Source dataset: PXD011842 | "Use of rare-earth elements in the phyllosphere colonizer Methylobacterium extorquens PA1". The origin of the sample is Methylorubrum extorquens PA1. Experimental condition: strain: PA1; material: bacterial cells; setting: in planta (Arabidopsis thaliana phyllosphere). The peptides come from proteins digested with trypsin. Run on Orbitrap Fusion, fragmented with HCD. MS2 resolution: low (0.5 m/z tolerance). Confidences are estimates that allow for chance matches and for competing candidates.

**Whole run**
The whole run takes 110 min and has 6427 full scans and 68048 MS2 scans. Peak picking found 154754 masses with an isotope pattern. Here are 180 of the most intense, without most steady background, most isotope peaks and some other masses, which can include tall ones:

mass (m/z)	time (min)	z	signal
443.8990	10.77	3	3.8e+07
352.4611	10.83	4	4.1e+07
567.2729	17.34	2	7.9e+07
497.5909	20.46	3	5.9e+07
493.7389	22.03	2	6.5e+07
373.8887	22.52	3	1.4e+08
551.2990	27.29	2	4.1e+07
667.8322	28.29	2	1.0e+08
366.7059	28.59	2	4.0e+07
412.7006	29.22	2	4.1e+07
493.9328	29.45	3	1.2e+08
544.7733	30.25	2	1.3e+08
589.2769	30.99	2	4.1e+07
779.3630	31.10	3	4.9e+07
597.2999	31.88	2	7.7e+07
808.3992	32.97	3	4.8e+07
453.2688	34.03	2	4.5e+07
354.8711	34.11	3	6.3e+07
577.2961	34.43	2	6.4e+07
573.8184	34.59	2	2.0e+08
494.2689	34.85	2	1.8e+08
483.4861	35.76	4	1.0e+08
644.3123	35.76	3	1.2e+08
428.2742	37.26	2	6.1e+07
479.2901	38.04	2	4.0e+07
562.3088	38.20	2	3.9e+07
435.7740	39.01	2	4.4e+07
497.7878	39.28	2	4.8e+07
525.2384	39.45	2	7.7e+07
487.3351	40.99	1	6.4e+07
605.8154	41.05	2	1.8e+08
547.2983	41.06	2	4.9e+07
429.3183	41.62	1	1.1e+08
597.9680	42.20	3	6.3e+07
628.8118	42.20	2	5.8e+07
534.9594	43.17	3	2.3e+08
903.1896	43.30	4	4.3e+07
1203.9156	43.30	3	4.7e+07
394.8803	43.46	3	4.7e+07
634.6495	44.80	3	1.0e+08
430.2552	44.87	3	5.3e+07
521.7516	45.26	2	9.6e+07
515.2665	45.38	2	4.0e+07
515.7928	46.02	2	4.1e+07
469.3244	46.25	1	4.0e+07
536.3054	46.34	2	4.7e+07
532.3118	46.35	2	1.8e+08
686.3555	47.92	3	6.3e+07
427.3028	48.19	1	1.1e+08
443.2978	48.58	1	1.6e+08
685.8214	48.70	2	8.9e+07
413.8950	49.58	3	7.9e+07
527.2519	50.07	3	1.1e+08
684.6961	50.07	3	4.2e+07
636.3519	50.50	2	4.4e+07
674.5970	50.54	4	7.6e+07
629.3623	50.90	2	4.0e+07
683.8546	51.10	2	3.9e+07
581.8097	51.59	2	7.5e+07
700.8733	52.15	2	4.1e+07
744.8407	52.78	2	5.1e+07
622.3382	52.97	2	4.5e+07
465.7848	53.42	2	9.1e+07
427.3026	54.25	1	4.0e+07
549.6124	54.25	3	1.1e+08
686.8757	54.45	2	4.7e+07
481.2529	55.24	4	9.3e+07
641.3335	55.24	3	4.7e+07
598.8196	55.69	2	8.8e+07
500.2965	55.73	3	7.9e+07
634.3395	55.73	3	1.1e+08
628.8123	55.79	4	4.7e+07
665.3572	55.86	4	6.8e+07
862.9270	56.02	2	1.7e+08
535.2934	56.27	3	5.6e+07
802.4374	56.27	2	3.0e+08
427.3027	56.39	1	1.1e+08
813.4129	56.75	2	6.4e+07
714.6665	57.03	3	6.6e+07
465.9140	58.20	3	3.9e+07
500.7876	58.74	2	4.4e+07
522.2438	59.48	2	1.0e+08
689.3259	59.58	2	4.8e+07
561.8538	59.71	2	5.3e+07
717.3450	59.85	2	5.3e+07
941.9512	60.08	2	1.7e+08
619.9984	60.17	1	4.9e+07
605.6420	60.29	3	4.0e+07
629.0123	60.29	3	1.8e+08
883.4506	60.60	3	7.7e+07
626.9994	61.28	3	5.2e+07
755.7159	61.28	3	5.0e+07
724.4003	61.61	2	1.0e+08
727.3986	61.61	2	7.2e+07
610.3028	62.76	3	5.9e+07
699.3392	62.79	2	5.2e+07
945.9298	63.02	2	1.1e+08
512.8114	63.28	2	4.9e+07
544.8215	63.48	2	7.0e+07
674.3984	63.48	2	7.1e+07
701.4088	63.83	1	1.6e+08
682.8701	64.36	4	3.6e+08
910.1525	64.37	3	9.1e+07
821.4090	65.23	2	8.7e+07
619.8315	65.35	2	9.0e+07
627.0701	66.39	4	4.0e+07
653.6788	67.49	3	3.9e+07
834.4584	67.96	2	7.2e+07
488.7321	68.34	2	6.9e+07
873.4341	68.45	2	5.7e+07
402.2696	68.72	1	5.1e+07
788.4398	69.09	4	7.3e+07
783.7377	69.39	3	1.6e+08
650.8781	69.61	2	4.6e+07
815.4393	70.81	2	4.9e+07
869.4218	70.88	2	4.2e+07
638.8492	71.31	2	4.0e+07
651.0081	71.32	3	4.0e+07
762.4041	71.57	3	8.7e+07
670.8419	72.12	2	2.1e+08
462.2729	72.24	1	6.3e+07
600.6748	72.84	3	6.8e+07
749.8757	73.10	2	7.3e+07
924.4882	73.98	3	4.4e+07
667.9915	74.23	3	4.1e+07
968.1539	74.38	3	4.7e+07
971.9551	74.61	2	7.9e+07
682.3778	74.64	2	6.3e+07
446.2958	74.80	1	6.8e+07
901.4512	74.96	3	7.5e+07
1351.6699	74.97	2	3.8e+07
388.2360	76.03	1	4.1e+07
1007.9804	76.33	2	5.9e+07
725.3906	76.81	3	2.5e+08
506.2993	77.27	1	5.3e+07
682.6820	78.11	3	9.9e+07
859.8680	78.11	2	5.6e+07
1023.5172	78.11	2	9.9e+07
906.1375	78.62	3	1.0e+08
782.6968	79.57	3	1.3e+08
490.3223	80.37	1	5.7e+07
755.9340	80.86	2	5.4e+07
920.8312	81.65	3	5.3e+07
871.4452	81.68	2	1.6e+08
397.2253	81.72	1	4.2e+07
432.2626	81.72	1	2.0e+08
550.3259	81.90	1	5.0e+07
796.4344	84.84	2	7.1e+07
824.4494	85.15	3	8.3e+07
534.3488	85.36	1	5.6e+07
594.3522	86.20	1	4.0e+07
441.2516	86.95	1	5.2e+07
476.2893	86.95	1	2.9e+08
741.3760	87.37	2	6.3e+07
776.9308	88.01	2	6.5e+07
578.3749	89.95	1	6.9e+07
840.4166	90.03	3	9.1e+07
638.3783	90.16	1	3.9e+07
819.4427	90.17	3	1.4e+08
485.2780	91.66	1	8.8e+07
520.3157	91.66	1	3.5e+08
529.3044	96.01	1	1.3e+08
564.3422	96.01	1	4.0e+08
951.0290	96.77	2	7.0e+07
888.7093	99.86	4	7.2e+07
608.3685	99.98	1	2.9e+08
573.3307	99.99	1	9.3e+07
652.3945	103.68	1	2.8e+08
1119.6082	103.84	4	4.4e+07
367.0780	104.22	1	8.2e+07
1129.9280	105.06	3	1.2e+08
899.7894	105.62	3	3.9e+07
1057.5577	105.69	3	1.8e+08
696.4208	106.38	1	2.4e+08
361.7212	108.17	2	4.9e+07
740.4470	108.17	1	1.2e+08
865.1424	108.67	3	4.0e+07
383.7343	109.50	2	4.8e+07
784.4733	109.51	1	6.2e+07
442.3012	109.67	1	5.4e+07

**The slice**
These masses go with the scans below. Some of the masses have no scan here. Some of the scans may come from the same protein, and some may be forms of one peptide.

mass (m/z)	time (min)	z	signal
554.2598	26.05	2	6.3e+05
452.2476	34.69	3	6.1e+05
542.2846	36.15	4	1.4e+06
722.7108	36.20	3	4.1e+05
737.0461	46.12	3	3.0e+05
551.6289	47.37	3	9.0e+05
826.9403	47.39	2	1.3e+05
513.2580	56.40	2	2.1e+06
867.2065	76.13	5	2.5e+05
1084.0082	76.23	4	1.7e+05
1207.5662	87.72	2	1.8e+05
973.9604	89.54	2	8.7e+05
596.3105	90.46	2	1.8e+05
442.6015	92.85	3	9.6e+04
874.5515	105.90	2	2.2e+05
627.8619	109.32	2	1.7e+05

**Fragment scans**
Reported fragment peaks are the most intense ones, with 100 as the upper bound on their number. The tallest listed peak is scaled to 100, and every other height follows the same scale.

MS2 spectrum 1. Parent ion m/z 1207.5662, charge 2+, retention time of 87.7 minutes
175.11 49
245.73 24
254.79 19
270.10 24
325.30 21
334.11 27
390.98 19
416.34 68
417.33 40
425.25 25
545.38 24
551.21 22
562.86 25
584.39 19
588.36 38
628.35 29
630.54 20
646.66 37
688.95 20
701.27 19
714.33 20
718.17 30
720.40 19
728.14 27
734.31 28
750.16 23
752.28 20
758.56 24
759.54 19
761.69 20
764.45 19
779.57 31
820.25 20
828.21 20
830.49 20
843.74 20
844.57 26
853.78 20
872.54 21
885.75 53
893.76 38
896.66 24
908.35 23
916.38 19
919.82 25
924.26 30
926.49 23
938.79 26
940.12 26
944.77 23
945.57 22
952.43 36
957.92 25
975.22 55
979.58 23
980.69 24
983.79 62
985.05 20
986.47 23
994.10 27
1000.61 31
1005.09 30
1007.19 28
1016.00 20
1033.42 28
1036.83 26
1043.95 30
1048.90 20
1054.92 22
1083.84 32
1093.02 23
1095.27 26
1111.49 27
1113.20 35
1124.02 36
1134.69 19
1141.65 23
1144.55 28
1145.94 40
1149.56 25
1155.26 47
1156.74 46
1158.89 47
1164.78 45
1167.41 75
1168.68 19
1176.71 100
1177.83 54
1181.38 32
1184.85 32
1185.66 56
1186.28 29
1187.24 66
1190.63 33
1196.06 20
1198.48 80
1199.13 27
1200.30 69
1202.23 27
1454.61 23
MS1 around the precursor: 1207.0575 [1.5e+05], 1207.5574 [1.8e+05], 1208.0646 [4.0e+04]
Labelled peaks: none made
Potential peptides: not identified

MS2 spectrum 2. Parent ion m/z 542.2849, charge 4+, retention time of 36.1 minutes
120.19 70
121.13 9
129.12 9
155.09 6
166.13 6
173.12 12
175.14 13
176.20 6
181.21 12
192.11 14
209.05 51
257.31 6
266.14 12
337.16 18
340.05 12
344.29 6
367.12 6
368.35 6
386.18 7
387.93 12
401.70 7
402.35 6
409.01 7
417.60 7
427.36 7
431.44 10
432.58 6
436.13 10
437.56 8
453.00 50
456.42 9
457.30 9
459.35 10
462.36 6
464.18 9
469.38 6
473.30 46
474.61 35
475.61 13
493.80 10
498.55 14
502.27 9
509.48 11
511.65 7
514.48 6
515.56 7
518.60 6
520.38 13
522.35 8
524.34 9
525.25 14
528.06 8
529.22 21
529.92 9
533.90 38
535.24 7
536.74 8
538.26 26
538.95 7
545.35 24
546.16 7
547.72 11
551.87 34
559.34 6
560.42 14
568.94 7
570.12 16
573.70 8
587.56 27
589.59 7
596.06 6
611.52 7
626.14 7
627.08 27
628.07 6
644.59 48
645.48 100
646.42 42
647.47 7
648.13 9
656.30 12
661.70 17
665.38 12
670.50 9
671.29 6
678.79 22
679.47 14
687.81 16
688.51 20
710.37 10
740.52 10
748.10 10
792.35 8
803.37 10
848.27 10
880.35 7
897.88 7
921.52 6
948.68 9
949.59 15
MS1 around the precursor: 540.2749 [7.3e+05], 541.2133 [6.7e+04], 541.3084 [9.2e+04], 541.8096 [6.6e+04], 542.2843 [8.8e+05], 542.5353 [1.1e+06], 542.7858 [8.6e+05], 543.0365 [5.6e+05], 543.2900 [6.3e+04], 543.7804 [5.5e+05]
Labelled peaks: y1+ +R (175.14), y3+ +QV (402.35), y4+ +A (473.30), y6+ +TA (645.48), y7+ +F (792.35), b2+ +AH (209.05), b3+ +G (266.14), b4+ +A (337.16), b5+ +V (436.13), b10+ (948.68), b10++ (474.61), b12++ +PG (551.87), b13++ +A (587.56), b14++ +N (644.59), b15++ +S (687.81), imm. F (120.19), y6+ M+1 (646.42)
Potential peptides:
1. AHGAVGGRLEPGANSFTAAQVR (0.99)
Protein: PepSY domain-containing protein (TK0001_5401, A0A2N9AXC7, Methylorubrum extorquens)

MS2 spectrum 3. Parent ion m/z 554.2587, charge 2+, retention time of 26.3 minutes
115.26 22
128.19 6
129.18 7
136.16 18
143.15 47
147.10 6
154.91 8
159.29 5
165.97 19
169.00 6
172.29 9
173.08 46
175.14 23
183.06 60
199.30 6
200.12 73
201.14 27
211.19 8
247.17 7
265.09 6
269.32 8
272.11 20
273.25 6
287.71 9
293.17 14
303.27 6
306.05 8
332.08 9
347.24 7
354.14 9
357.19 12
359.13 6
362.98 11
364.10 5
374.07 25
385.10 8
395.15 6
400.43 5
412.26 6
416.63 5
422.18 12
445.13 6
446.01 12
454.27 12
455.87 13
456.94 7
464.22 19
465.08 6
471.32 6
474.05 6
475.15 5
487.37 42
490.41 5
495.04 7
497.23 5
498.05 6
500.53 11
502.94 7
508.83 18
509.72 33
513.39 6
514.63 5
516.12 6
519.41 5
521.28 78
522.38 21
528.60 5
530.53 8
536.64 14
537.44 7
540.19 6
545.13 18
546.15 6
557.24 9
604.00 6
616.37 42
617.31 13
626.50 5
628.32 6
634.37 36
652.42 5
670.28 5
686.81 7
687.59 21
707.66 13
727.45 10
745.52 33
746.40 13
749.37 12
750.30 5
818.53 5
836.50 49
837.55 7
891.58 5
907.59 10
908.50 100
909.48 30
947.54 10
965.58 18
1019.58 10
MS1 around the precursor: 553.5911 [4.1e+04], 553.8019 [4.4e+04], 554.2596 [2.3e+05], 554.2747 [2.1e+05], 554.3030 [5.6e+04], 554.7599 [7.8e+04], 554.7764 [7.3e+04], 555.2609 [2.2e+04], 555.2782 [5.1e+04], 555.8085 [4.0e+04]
Labelled peaks: y1+ +R (175.14), y2+ +M (306.05), y4+ +GT (464.22), y5+ +G (521.28), y6+ +L (634.37), y7+ +D (749.37), y8+ +S (836.50), y9+ +E (965.58), b2+ +AA (143.15), b3+ +E (272.11), b4+ +S (359.13), a2+ (115.26), y4+ M+1 (465.08), y5+ M+1 (522.38), y7+ M+1 (750.30), y8+ M+1 (837.55)
Potential peptides:
1. AAESDLGGTMR (0.99)
Protein: CTP synthase (pyrG, B7KUU9, Methylorubrum extorquens)

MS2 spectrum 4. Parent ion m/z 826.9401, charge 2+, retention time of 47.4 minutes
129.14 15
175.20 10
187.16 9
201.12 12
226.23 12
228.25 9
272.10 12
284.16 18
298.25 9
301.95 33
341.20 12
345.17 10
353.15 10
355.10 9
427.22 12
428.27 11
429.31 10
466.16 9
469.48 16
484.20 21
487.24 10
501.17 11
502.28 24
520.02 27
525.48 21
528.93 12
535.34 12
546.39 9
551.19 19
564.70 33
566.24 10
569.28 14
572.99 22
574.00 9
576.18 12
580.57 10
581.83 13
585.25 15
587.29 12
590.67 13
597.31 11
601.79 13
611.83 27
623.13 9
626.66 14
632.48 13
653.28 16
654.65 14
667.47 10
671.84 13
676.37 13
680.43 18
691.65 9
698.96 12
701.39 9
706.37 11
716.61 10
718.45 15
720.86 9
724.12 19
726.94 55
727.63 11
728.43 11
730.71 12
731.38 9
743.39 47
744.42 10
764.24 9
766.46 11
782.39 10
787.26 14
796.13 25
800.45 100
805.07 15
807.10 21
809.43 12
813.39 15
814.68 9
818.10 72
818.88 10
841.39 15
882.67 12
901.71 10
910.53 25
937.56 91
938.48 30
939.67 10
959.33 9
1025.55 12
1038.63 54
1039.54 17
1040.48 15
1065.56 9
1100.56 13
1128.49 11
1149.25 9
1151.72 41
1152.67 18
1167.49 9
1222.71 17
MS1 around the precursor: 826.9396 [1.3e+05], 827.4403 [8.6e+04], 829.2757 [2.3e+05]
Labelled peaks: y1+ +R (175.20), y7+ (743.39), y8+ +G (800.45), y9+ +H (937.56), y9++ (469.48), y10+ +T (1038.63), y11+ +L (1151.72), y12+ +A (1222.71), y12++ (611.83), y13++ +E (676.37), y14++ +T (726.94), b2+ +SL (201.12), b9+ (910.53), b3-H2O+ (284.16), b6-H2O+ (597.31), y4+ or b5+ (502.28), parent-H2O++ (818.10), y7+ M+1 (744.42), y9+ M+1 (938.48), y10+ M+1 (1039.54), y11+ M+1 (1152.67)
Potential peptides:
1. SLTEALTHGGIANNVR (0.99)
Protein: CTP synthase (pyrG, B7KUU9, Methylorubrum extorquens)

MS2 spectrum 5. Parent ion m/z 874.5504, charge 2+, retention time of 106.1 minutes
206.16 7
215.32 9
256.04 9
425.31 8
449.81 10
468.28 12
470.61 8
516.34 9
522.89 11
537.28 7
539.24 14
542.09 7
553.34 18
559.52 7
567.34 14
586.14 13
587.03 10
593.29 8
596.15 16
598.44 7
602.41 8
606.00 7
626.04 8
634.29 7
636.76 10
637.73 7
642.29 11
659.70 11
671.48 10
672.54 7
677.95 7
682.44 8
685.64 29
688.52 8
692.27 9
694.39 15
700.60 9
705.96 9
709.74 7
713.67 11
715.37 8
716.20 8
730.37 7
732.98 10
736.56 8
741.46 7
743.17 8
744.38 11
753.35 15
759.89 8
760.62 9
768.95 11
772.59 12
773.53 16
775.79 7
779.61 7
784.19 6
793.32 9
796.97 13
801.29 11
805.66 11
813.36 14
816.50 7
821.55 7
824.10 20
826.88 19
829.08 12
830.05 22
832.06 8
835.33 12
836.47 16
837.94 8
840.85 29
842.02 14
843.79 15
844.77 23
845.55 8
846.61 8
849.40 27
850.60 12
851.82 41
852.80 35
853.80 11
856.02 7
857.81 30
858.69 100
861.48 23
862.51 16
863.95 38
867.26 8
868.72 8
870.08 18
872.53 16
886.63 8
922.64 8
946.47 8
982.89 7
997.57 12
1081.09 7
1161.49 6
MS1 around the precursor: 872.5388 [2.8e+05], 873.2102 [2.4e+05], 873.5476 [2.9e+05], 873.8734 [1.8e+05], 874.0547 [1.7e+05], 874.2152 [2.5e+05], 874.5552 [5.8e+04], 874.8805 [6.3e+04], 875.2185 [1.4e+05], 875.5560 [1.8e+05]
Labelled peaks: none made
Potential peptides: unidentified

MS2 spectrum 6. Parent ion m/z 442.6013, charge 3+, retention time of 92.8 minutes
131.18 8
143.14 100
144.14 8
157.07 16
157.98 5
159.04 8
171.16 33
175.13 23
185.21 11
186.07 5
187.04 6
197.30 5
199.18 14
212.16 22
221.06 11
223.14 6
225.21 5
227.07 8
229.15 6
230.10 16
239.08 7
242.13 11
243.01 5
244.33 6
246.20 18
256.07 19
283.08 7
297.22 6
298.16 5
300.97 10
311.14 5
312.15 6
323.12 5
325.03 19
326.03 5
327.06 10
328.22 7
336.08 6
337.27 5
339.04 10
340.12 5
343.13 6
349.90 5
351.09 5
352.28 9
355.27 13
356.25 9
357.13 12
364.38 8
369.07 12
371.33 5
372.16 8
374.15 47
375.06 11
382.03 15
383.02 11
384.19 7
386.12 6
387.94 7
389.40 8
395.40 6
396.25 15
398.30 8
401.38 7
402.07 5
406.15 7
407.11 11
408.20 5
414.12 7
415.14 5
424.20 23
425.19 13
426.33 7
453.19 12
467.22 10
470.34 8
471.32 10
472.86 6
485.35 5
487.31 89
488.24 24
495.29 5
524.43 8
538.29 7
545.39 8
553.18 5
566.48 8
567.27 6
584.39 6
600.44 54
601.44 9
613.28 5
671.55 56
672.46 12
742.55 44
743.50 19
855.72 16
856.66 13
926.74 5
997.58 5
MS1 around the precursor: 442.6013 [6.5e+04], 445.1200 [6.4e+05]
Labelled peaks: y1+ +R (175.13), y2+ +A (246.20), y3+ +Q (374.15), y4+ +L (487.31), y5+ +L (600.44), y5++ (300.97), y6+ +A (671.55), y7+ +A (742.55), y8+ +L (855.72), y9+ +A (926.74), y10+ +A (997.58), b2+ +GL (171.16), b3+ +A (242.13), b6+ +SAA (471.32), b7+ +L (584.39), y2-NH3+ (229.15), y4-NH3+ (470.34), b6-H2O+ (453.19), a2+ (143.14), y3+ M+1 (375.06), y4+ M+1 (488.24), y5+ M+1 (601.44), y6+ M+1 (672.46), y7+ M+1 (743.50)
Potential peptides:
1. GLASAALAALLQAR (0.99)
Protein: CTP synthase (pyrG, B7KUU9, Methylorubrum extorquens)

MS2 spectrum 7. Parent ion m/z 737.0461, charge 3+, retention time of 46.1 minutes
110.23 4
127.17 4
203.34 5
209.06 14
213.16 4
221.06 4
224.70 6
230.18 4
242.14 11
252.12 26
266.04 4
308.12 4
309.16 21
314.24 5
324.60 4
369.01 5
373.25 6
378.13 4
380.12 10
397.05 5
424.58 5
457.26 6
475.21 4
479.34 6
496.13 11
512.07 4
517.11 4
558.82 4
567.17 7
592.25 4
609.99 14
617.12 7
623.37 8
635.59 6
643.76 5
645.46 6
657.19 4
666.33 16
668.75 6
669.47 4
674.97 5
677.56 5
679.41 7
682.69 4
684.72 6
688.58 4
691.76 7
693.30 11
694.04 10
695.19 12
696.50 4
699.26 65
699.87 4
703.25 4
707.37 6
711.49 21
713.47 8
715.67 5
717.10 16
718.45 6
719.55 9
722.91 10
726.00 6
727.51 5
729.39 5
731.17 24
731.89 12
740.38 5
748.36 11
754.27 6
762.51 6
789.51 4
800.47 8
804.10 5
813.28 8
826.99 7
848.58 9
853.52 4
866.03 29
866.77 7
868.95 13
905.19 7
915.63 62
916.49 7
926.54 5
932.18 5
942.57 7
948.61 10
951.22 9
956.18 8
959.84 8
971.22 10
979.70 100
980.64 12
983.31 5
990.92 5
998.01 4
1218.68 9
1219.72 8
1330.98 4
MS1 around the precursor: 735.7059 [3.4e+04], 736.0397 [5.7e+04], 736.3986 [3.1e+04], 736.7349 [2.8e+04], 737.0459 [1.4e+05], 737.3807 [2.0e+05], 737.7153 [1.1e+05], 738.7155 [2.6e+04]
Labelled peaks: y6+ (645.46), y12+ (1218.68), y12++ (609.99), y17++ (866.03), y18++ +V (915.63), y19++ +A (951.22), y20++ +G (979.70), y21+++ +H (699.26), b2+ +(+43.01)-AH (252.12), b3+ +G (309.16), b4+ +A (380.12), b5+ +V (479.34), b10++ (496.13), b14++ (666.33), b18++ (868.95), y12+ M+1 (1219.72)
Potential peptides:
1. (+43.01)-AHGAVGGRLEPGANSFTAAQVR (0.35)
2. another sequence or form (0.65)
Protein: PepSY domain-containing protein (TK0001_5401, A0A2N9AXC7, Methylorubrum extorquens), if the peptide is right

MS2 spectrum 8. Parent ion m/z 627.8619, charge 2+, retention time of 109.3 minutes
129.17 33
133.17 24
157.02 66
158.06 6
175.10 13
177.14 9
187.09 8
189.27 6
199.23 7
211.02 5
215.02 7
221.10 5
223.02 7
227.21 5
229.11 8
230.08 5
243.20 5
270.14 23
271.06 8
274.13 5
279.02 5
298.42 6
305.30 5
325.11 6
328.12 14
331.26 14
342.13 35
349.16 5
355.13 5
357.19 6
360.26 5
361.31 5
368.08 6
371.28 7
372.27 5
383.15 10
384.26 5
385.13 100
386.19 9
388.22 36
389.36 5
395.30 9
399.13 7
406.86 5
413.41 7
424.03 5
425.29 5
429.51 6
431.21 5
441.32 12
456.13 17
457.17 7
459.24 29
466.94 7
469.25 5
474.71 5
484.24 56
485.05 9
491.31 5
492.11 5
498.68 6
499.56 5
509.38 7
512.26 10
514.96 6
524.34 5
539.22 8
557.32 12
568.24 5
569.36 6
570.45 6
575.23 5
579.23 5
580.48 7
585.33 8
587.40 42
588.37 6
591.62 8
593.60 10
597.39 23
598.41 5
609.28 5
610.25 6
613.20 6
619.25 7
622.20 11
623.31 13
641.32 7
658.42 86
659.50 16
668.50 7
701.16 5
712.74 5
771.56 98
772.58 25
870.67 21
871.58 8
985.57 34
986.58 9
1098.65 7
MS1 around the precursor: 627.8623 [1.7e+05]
Labelled peaks: none made
Potential peptides: not identified

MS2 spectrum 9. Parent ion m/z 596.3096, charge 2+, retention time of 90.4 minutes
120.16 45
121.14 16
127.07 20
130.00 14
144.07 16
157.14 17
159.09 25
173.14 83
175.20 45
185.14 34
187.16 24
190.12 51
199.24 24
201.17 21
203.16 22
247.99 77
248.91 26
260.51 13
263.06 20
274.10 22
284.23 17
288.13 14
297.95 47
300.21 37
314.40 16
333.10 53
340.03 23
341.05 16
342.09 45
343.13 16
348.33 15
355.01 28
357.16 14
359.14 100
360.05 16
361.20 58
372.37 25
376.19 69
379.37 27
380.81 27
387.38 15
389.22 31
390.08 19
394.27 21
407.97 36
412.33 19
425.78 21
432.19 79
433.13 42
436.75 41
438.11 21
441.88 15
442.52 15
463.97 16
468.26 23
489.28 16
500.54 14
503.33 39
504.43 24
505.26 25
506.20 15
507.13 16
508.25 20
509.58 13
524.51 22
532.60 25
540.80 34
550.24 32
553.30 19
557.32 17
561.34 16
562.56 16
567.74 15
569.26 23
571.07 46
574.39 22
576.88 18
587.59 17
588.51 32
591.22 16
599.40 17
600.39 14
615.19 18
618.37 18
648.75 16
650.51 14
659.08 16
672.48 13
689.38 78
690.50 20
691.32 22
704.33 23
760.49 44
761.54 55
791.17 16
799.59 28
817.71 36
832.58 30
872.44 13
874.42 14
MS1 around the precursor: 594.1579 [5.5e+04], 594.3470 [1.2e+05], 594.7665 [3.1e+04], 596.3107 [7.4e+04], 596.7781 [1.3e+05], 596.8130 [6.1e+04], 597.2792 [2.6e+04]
Labelled peaks: y1+ +R (175.20), y4+ +DQS (505.26), y5+ +I (618.37), y6+ +A (689.38), y7+ +A (760.49), b2+ +(+43.01)-GF (247.99), b3+ +I (361.20), b4+ +A (432.19), b5+ +A (503.33), b6+ +A (574.39), y1-H2O+ (157.14), a3+ (333.10), parent-H2O++ (587.59), imm. F (120.16), y6+ M+1 (690.50)
Potential peptides:
1. (+43.01)-GFIAAAIDQSR (0.85)
2. another sequence or form (0.15)
Protein: CTP synthase (pyrG, B7KUU9, Methylorubrum extorquens)

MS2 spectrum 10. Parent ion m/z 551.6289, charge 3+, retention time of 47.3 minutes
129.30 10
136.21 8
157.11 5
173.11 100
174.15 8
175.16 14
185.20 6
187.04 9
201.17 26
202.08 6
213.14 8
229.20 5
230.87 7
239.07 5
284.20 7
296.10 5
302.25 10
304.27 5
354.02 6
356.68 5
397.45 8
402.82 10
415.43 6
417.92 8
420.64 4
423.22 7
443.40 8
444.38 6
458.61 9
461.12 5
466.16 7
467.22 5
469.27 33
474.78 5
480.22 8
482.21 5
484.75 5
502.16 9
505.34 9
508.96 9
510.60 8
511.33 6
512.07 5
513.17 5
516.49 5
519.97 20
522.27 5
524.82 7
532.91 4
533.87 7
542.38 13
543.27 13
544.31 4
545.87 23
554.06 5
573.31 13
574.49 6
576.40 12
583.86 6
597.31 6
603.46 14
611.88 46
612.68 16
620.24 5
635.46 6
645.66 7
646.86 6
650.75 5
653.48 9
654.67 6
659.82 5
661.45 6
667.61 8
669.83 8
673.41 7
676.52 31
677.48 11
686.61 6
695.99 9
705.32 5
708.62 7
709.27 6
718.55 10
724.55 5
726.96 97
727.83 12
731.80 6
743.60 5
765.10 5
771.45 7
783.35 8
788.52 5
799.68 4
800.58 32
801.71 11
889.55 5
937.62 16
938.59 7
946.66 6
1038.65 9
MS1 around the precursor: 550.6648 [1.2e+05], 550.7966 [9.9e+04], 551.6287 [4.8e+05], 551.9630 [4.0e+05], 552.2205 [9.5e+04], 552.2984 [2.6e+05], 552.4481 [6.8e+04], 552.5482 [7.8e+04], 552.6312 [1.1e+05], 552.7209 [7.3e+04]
The same neutral mass as scan 4, in a different charge state and at about the same time. The peaks in common include that scan's y7+, y8+, y9+, y9++, y10+, y12++, y13++ and y14++.
Labelled peaks: y1+ +R (175.16), y5+ (573.31), y7+ +GI (743.60), y8+ +G (800.58), y9+ +H (937.62), y9++ (469.27), y10+ +T (1038.65), y10++ (519.97), y12++ +AL (611.88), y13++ +E (676.52), y14++ +T (726.96), b2+ +SL (201.17), b3+ +T (302.25), y13-H2O++ (667.61), b3-H2O+ (284.20), a2+ (173.11), b5+ or y4+ (502.16), y11++ or b12++ (576.40), parent-H2O+++ (545.87), y5+ M+1 (574.49), y8+ M+1 (801.71), y9+ M+1 (938.59)
Potential peptides:
1. SLTEALTHGGIANNVR (0.99)
Protein: CTP synthase (pyrG, B7KUU9, Methylorubrum extorquens)

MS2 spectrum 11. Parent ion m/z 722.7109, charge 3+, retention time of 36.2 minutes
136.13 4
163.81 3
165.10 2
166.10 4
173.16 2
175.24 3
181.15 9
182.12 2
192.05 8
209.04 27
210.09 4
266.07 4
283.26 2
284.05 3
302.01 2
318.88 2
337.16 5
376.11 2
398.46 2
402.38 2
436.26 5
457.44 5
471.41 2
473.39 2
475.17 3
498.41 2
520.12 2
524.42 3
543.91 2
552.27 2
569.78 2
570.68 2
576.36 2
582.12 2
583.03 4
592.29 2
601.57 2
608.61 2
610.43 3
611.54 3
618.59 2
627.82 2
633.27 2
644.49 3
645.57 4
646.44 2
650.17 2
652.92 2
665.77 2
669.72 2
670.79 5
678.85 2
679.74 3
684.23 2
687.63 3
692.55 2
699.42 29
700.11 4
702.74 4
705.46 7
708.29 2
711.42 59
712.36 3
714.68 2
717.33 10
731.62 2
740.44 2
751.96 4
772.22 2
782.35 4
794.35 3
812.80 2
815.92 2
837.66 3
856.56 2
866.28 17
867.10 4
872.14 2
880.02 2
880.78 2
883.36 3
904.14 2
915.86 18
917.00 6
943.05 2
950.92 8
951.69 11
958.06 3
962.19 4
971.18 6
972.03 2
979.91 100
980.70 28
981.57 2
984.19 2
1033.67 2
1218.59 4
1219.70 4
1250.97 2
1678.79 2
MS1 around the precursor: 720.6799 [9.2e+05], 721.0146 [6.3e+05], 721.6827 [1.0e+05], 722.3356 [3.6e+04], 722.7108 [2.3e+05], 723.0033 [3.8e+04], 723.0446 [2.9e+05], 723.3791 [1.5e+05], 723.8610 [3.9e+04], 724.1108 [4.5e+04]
The same neutral mass as scan 2, in a different charge state and at about the same time. Shared peaks include that scan's b2+, b3+, b4+, b5+, b14++, y1+, y4+ and y6+.
Labelled peaks: y1+ +R (175.24), y4+ +AQV (473.39), y6+ +TA (645.57), y12+ (1218.59), y16++ (837.66), y17++ +G (866.28), y18++ +V (915.86), y19++ +A (950.92), y20++ +G (979.91), y21+++ +H (699.42), b2+ +AH (209.04), b3+ +G (266.07), b4+ +A (337.16), b5+ +V (436.26), b14++ (644.49), b2-NH3+ (192.05), a2+ (181.15), y6+ M+1 (646.44)
Potential peptides:
1. AHGAVGGRLEPGANSFTAAQVR (0.99)
Protein: PepSY domain-containing protein (TK0001_5401, A0A2N9AXC7, Methylorubrum extorquens)

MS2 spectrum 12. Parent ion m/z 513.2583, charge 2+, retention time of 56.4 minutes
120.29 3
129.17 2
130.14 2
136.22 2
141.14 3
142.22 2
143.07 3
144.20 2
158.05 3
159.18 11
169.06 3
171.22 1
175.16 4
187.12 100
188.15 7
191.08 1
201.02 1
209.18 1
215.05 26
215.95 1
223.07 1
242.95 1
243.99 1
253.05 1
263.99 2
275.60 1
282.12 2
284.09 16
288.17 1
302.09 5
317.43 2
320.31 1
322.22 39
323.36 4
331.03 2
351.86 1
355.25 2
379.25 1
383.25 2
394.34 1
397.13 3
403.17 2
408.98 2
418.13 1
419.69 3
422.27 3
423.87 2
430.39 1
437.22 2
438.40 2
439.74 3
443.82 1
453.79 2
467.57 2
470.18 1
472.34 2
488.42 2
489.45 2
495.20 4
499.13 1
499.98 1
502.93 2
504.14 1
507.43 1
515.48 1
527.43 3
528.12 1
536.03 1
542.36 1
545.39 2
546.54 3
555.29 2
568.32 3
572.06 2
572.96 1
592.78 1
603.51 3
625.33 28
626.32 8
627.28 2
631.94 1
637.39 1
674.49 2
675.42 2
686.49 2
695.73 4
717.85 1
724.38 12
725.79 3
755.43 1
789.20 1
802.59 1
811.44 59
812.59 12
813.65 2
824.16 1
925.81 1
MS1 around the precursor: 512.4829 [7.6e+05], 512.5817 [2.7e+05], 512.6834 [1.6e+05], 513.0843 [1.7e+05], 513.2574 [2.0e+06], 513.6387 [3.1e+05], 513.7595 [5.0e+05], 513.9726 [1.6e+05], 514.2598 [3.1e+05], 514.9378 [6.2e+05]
Labelled peaks: y1+ +R (175.16), y2+ +F (322.22), y4+ +MD (568.32), y5+ +G (625.33), y6+ +V (724.38), y7+ +S (811.44), b2+ +TL (215.05), b3+ +S (302.09), y1-NH3+ (158.05), b3-H2O+ (284.09), b4-H2O+ (383.25), b7-H2O+ (686.49), a2+ (187.12), y5+ M+1 (626.32), y7+ M+1 (812.59)
Potential peptides:
1. TLSVGMDFR (0.99)
Protein: PepSY domain-containing protein (TK0001_5401, A0A2N9AXC7, Methylorubrum extorquens)

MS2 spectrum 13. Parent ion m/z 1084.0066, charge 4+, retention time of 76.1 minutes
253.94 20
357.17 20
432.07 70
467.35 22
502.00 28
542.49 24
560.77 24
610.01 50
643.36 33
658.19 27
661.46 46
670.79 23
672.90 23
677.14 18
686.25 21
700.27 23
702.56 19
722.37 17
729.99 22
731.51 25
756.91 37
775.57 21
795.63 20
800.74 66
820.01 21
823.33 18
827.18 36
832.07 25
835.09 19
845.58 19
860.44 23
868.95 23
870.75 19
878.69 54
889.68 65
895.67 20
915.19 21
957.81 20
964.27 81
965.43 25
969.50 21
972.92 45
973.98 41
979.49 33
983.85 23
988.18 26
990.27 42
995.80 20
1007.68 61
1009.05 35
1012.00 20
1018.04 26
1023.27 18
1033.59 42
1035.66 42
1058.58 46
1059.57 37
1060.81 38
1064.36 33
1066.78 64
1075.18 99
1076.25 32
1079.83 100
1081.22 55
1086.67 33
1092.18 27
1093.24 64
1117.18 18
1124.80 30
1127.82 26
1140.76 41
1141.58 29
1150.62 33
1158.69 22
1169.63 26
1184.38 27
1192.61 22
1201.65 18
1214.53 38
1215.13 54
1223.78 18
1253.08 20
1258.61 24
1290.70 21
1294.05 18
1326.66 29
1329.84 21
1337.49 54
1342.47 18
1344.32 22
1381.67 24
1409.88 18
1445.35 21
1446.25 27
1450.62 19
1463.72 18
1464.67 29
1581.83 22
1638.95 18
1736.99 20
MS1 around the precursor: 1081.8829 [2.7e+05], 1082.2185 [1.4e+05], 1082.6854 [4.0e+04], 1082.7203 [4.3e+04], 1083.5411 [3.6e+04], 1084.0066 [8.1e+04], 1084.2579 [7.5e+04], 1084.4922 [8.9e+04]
Labelled peaks: y3+ +YER (467.35), y5+ +GH (661.46), y7+ +DL (889.68), y8++ +L (502.00), y10++ +TD (610.01), y21++ (1169.63), b3+ +KLD (357.17), b7+ (845.58), b22++ (1214.53), y20++ or b21++ (1140.76), parent-H2O++++ (1079.83)
Potential peptides:
1. KLDPYLN(+0.98)VDPGTMSPTQHGEVFVTDDGAETDLDLGHYER (0.50)
2. KLDPYLNVDPGTMSPTQHGEVFVTDDGAETDLDLGHYER picked at isotope +1 (0.40)
Protein: CTP synthase (pyrG, B7KUU9, Methylorubrum extorquens)

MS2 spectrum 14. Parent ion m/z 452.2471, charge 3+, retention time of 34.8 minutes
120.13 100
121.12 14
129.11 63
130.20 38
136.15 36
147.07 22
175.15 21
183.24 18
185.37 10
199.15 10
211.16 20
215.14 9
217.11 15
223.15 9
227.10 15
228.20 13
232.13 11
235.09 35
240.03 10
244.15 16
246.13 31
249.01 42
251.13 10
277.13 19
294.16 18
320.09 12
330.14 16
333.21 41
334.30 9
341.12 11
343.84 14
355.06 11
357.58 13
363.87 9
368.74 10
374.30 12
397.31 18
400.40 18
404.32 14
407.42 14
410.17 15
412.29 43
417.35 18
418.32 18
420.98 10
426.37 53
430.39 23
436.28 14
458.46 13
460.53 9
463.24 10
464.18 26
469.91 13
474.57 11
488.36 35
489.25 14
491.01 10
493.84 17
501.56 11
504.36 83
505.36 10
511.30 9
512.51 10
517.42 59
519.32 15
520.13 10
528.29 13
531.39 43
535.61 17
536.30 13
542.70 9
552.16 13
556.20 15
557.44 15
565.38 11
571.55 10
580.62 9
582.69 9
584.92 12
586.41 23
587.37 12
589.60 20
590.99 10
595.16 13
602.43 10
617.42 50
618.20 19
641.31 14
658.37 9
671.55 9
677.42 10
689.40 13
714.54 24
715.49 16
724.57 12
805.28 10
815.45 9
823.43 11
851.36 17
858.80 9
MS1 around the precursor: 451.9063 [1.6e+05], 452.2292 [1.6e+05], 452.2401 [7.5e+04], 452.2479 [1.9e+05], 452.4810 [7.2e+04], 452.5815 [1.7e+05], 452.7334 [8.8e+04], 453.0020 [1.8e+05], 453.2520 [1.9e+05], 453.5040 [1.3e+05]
Labelled peaks: y3+ +LFK (407.42), y4+ +P (504.36), b2+ +SR (244.15), b4+ +PF (488.36), b5+ +E (617.42), b6+ +P (714.54), b7++ +H (426.37), b9++ +PL (531.39), y1-H2O+ (129.11), imm. F (120.13), b4+ M+1 (489.25), y4+ M+1 (505.36)
Potential peptides:
1. SRPFEPHPLFK (0.99)
Protein: CTP synthase (pyrG, B7KUU9, Methylorubrum extorquens)

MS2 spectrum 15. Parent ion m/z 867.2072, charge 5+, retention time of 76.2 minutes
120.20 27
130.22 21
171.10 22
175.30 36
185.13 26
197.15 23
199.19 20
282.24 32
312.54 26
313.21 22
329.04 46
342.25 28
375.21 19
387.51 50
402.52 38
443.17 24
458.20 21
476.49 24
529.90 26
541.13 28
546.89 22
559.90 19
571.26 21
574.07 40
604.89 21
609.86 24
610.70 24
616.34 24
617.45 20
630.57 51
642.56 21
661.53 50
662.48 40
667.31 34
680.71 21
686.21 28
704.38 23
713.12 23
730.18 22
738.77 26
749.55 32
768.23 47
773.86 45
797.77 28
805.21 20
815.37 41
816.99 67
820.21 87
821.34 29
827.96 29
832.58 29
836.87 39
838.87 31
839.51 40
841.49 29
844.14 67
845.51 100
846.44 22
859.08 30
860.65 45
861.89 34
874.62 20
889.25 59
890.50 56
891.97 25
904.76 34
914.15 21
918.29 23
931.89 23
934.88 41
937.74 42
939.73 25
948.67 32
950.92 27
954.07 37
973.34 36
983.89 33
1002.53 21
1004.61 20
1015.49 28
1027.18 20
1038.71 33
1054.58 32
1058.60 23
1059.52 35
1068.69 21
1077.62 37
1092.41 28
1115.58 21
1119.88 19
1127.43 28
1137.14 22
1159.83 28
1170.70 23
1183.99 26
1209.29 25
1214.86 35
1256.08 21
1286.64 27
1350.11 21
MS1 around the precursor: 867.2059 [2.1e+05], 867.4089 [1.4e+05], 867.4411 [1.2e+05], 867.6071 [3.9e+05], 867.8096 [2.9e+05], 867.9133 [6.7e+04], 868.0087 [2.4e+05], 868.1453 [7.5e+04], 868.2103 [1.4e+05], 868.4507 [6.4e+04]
Labelled peaks: y1+ +R (175.30), y5+ (661.53), y7+ +DL (889.25), y8+ +L (1002.53), y10++ +TD (609.86), y30+++ (1092.41), b9+ (1058.60), b9++ (529.90), a3+ (329.04), imm. F (120.20)
Potential peptides:
1. KLDPYLNVDPGTMSPTQHGEVFVTDDGAETDLDLGHYER (0.90)
Protein: CTP synthase (pyrG, B7KUU9, Methylorubrum extorquens)

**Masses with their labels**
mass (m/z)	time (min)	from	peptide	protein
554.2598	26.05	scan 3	AAESDLGGTMR	pyrG
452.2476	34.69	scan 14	SRPFEPHPLFK	pyrG
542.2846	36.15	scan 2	AHGAVGGRLEPGANSFTAAQVR	PepSY domain-containing protein (A0A2N9AXC7)
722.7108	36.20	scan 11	AHGAVGGRLEPGANSFTAAQVR	PepSY domain-containing protein (A0A2N9AXC7)
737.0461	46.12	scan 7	(+43.01)-AHGAVGGRLEPGANSFTAAQVR (only a guess)	PepSY domain-containing protein (A0A2N9AXC7), if the peptide is right
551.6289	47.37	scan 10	SLTEALTHGGIANNVR	pyrG
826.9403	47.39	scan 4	SLTEALTHGGIANNVR	pyrG
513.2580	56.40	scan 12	TLSVGMDFR	PepSY domain-containing protein (A0A2N9AXC7)
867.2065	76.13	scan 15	KLDPYLNVDPGTMSPTQHGEVFVTDDGAETDLDLGHYER	pyrG
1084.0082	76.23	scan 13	KLDPYLN(+0.98)VDPGTMSPTQHGEVFVTDDGAETDLDLGHYER (modification uncertain)	pyrG
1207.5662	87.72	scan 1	unlabelled	-
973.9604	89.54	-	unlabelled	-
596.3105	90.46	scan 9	(+43.01)-GFIAAAIDQSR	pyrG
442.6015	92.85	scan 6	GLASAALAALLQAR	pyrG
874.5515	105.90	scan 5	unlabelled	-
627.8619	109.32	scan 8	unlabelled	-

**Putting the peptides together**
- Scans 2, 11 and 12: 2 peptides of PepSY domain-containing protein (TK0001_5401, A0A2N9AXC7, Methylorubrum extorquens). These scans cover residues 35-56 and 88-96 of its 102 residues. Scan 7 may belong here too.
- Scans 3, 4, 6, 9, 10, 13, 14 and 15: 6 peptides of CTP synthase (pyrG, B7KUU9, Methylorubrum extorquens). These scans cover residues 18-31, 39-77, 307-322, 429-439 and 519-540 of its 542 residues.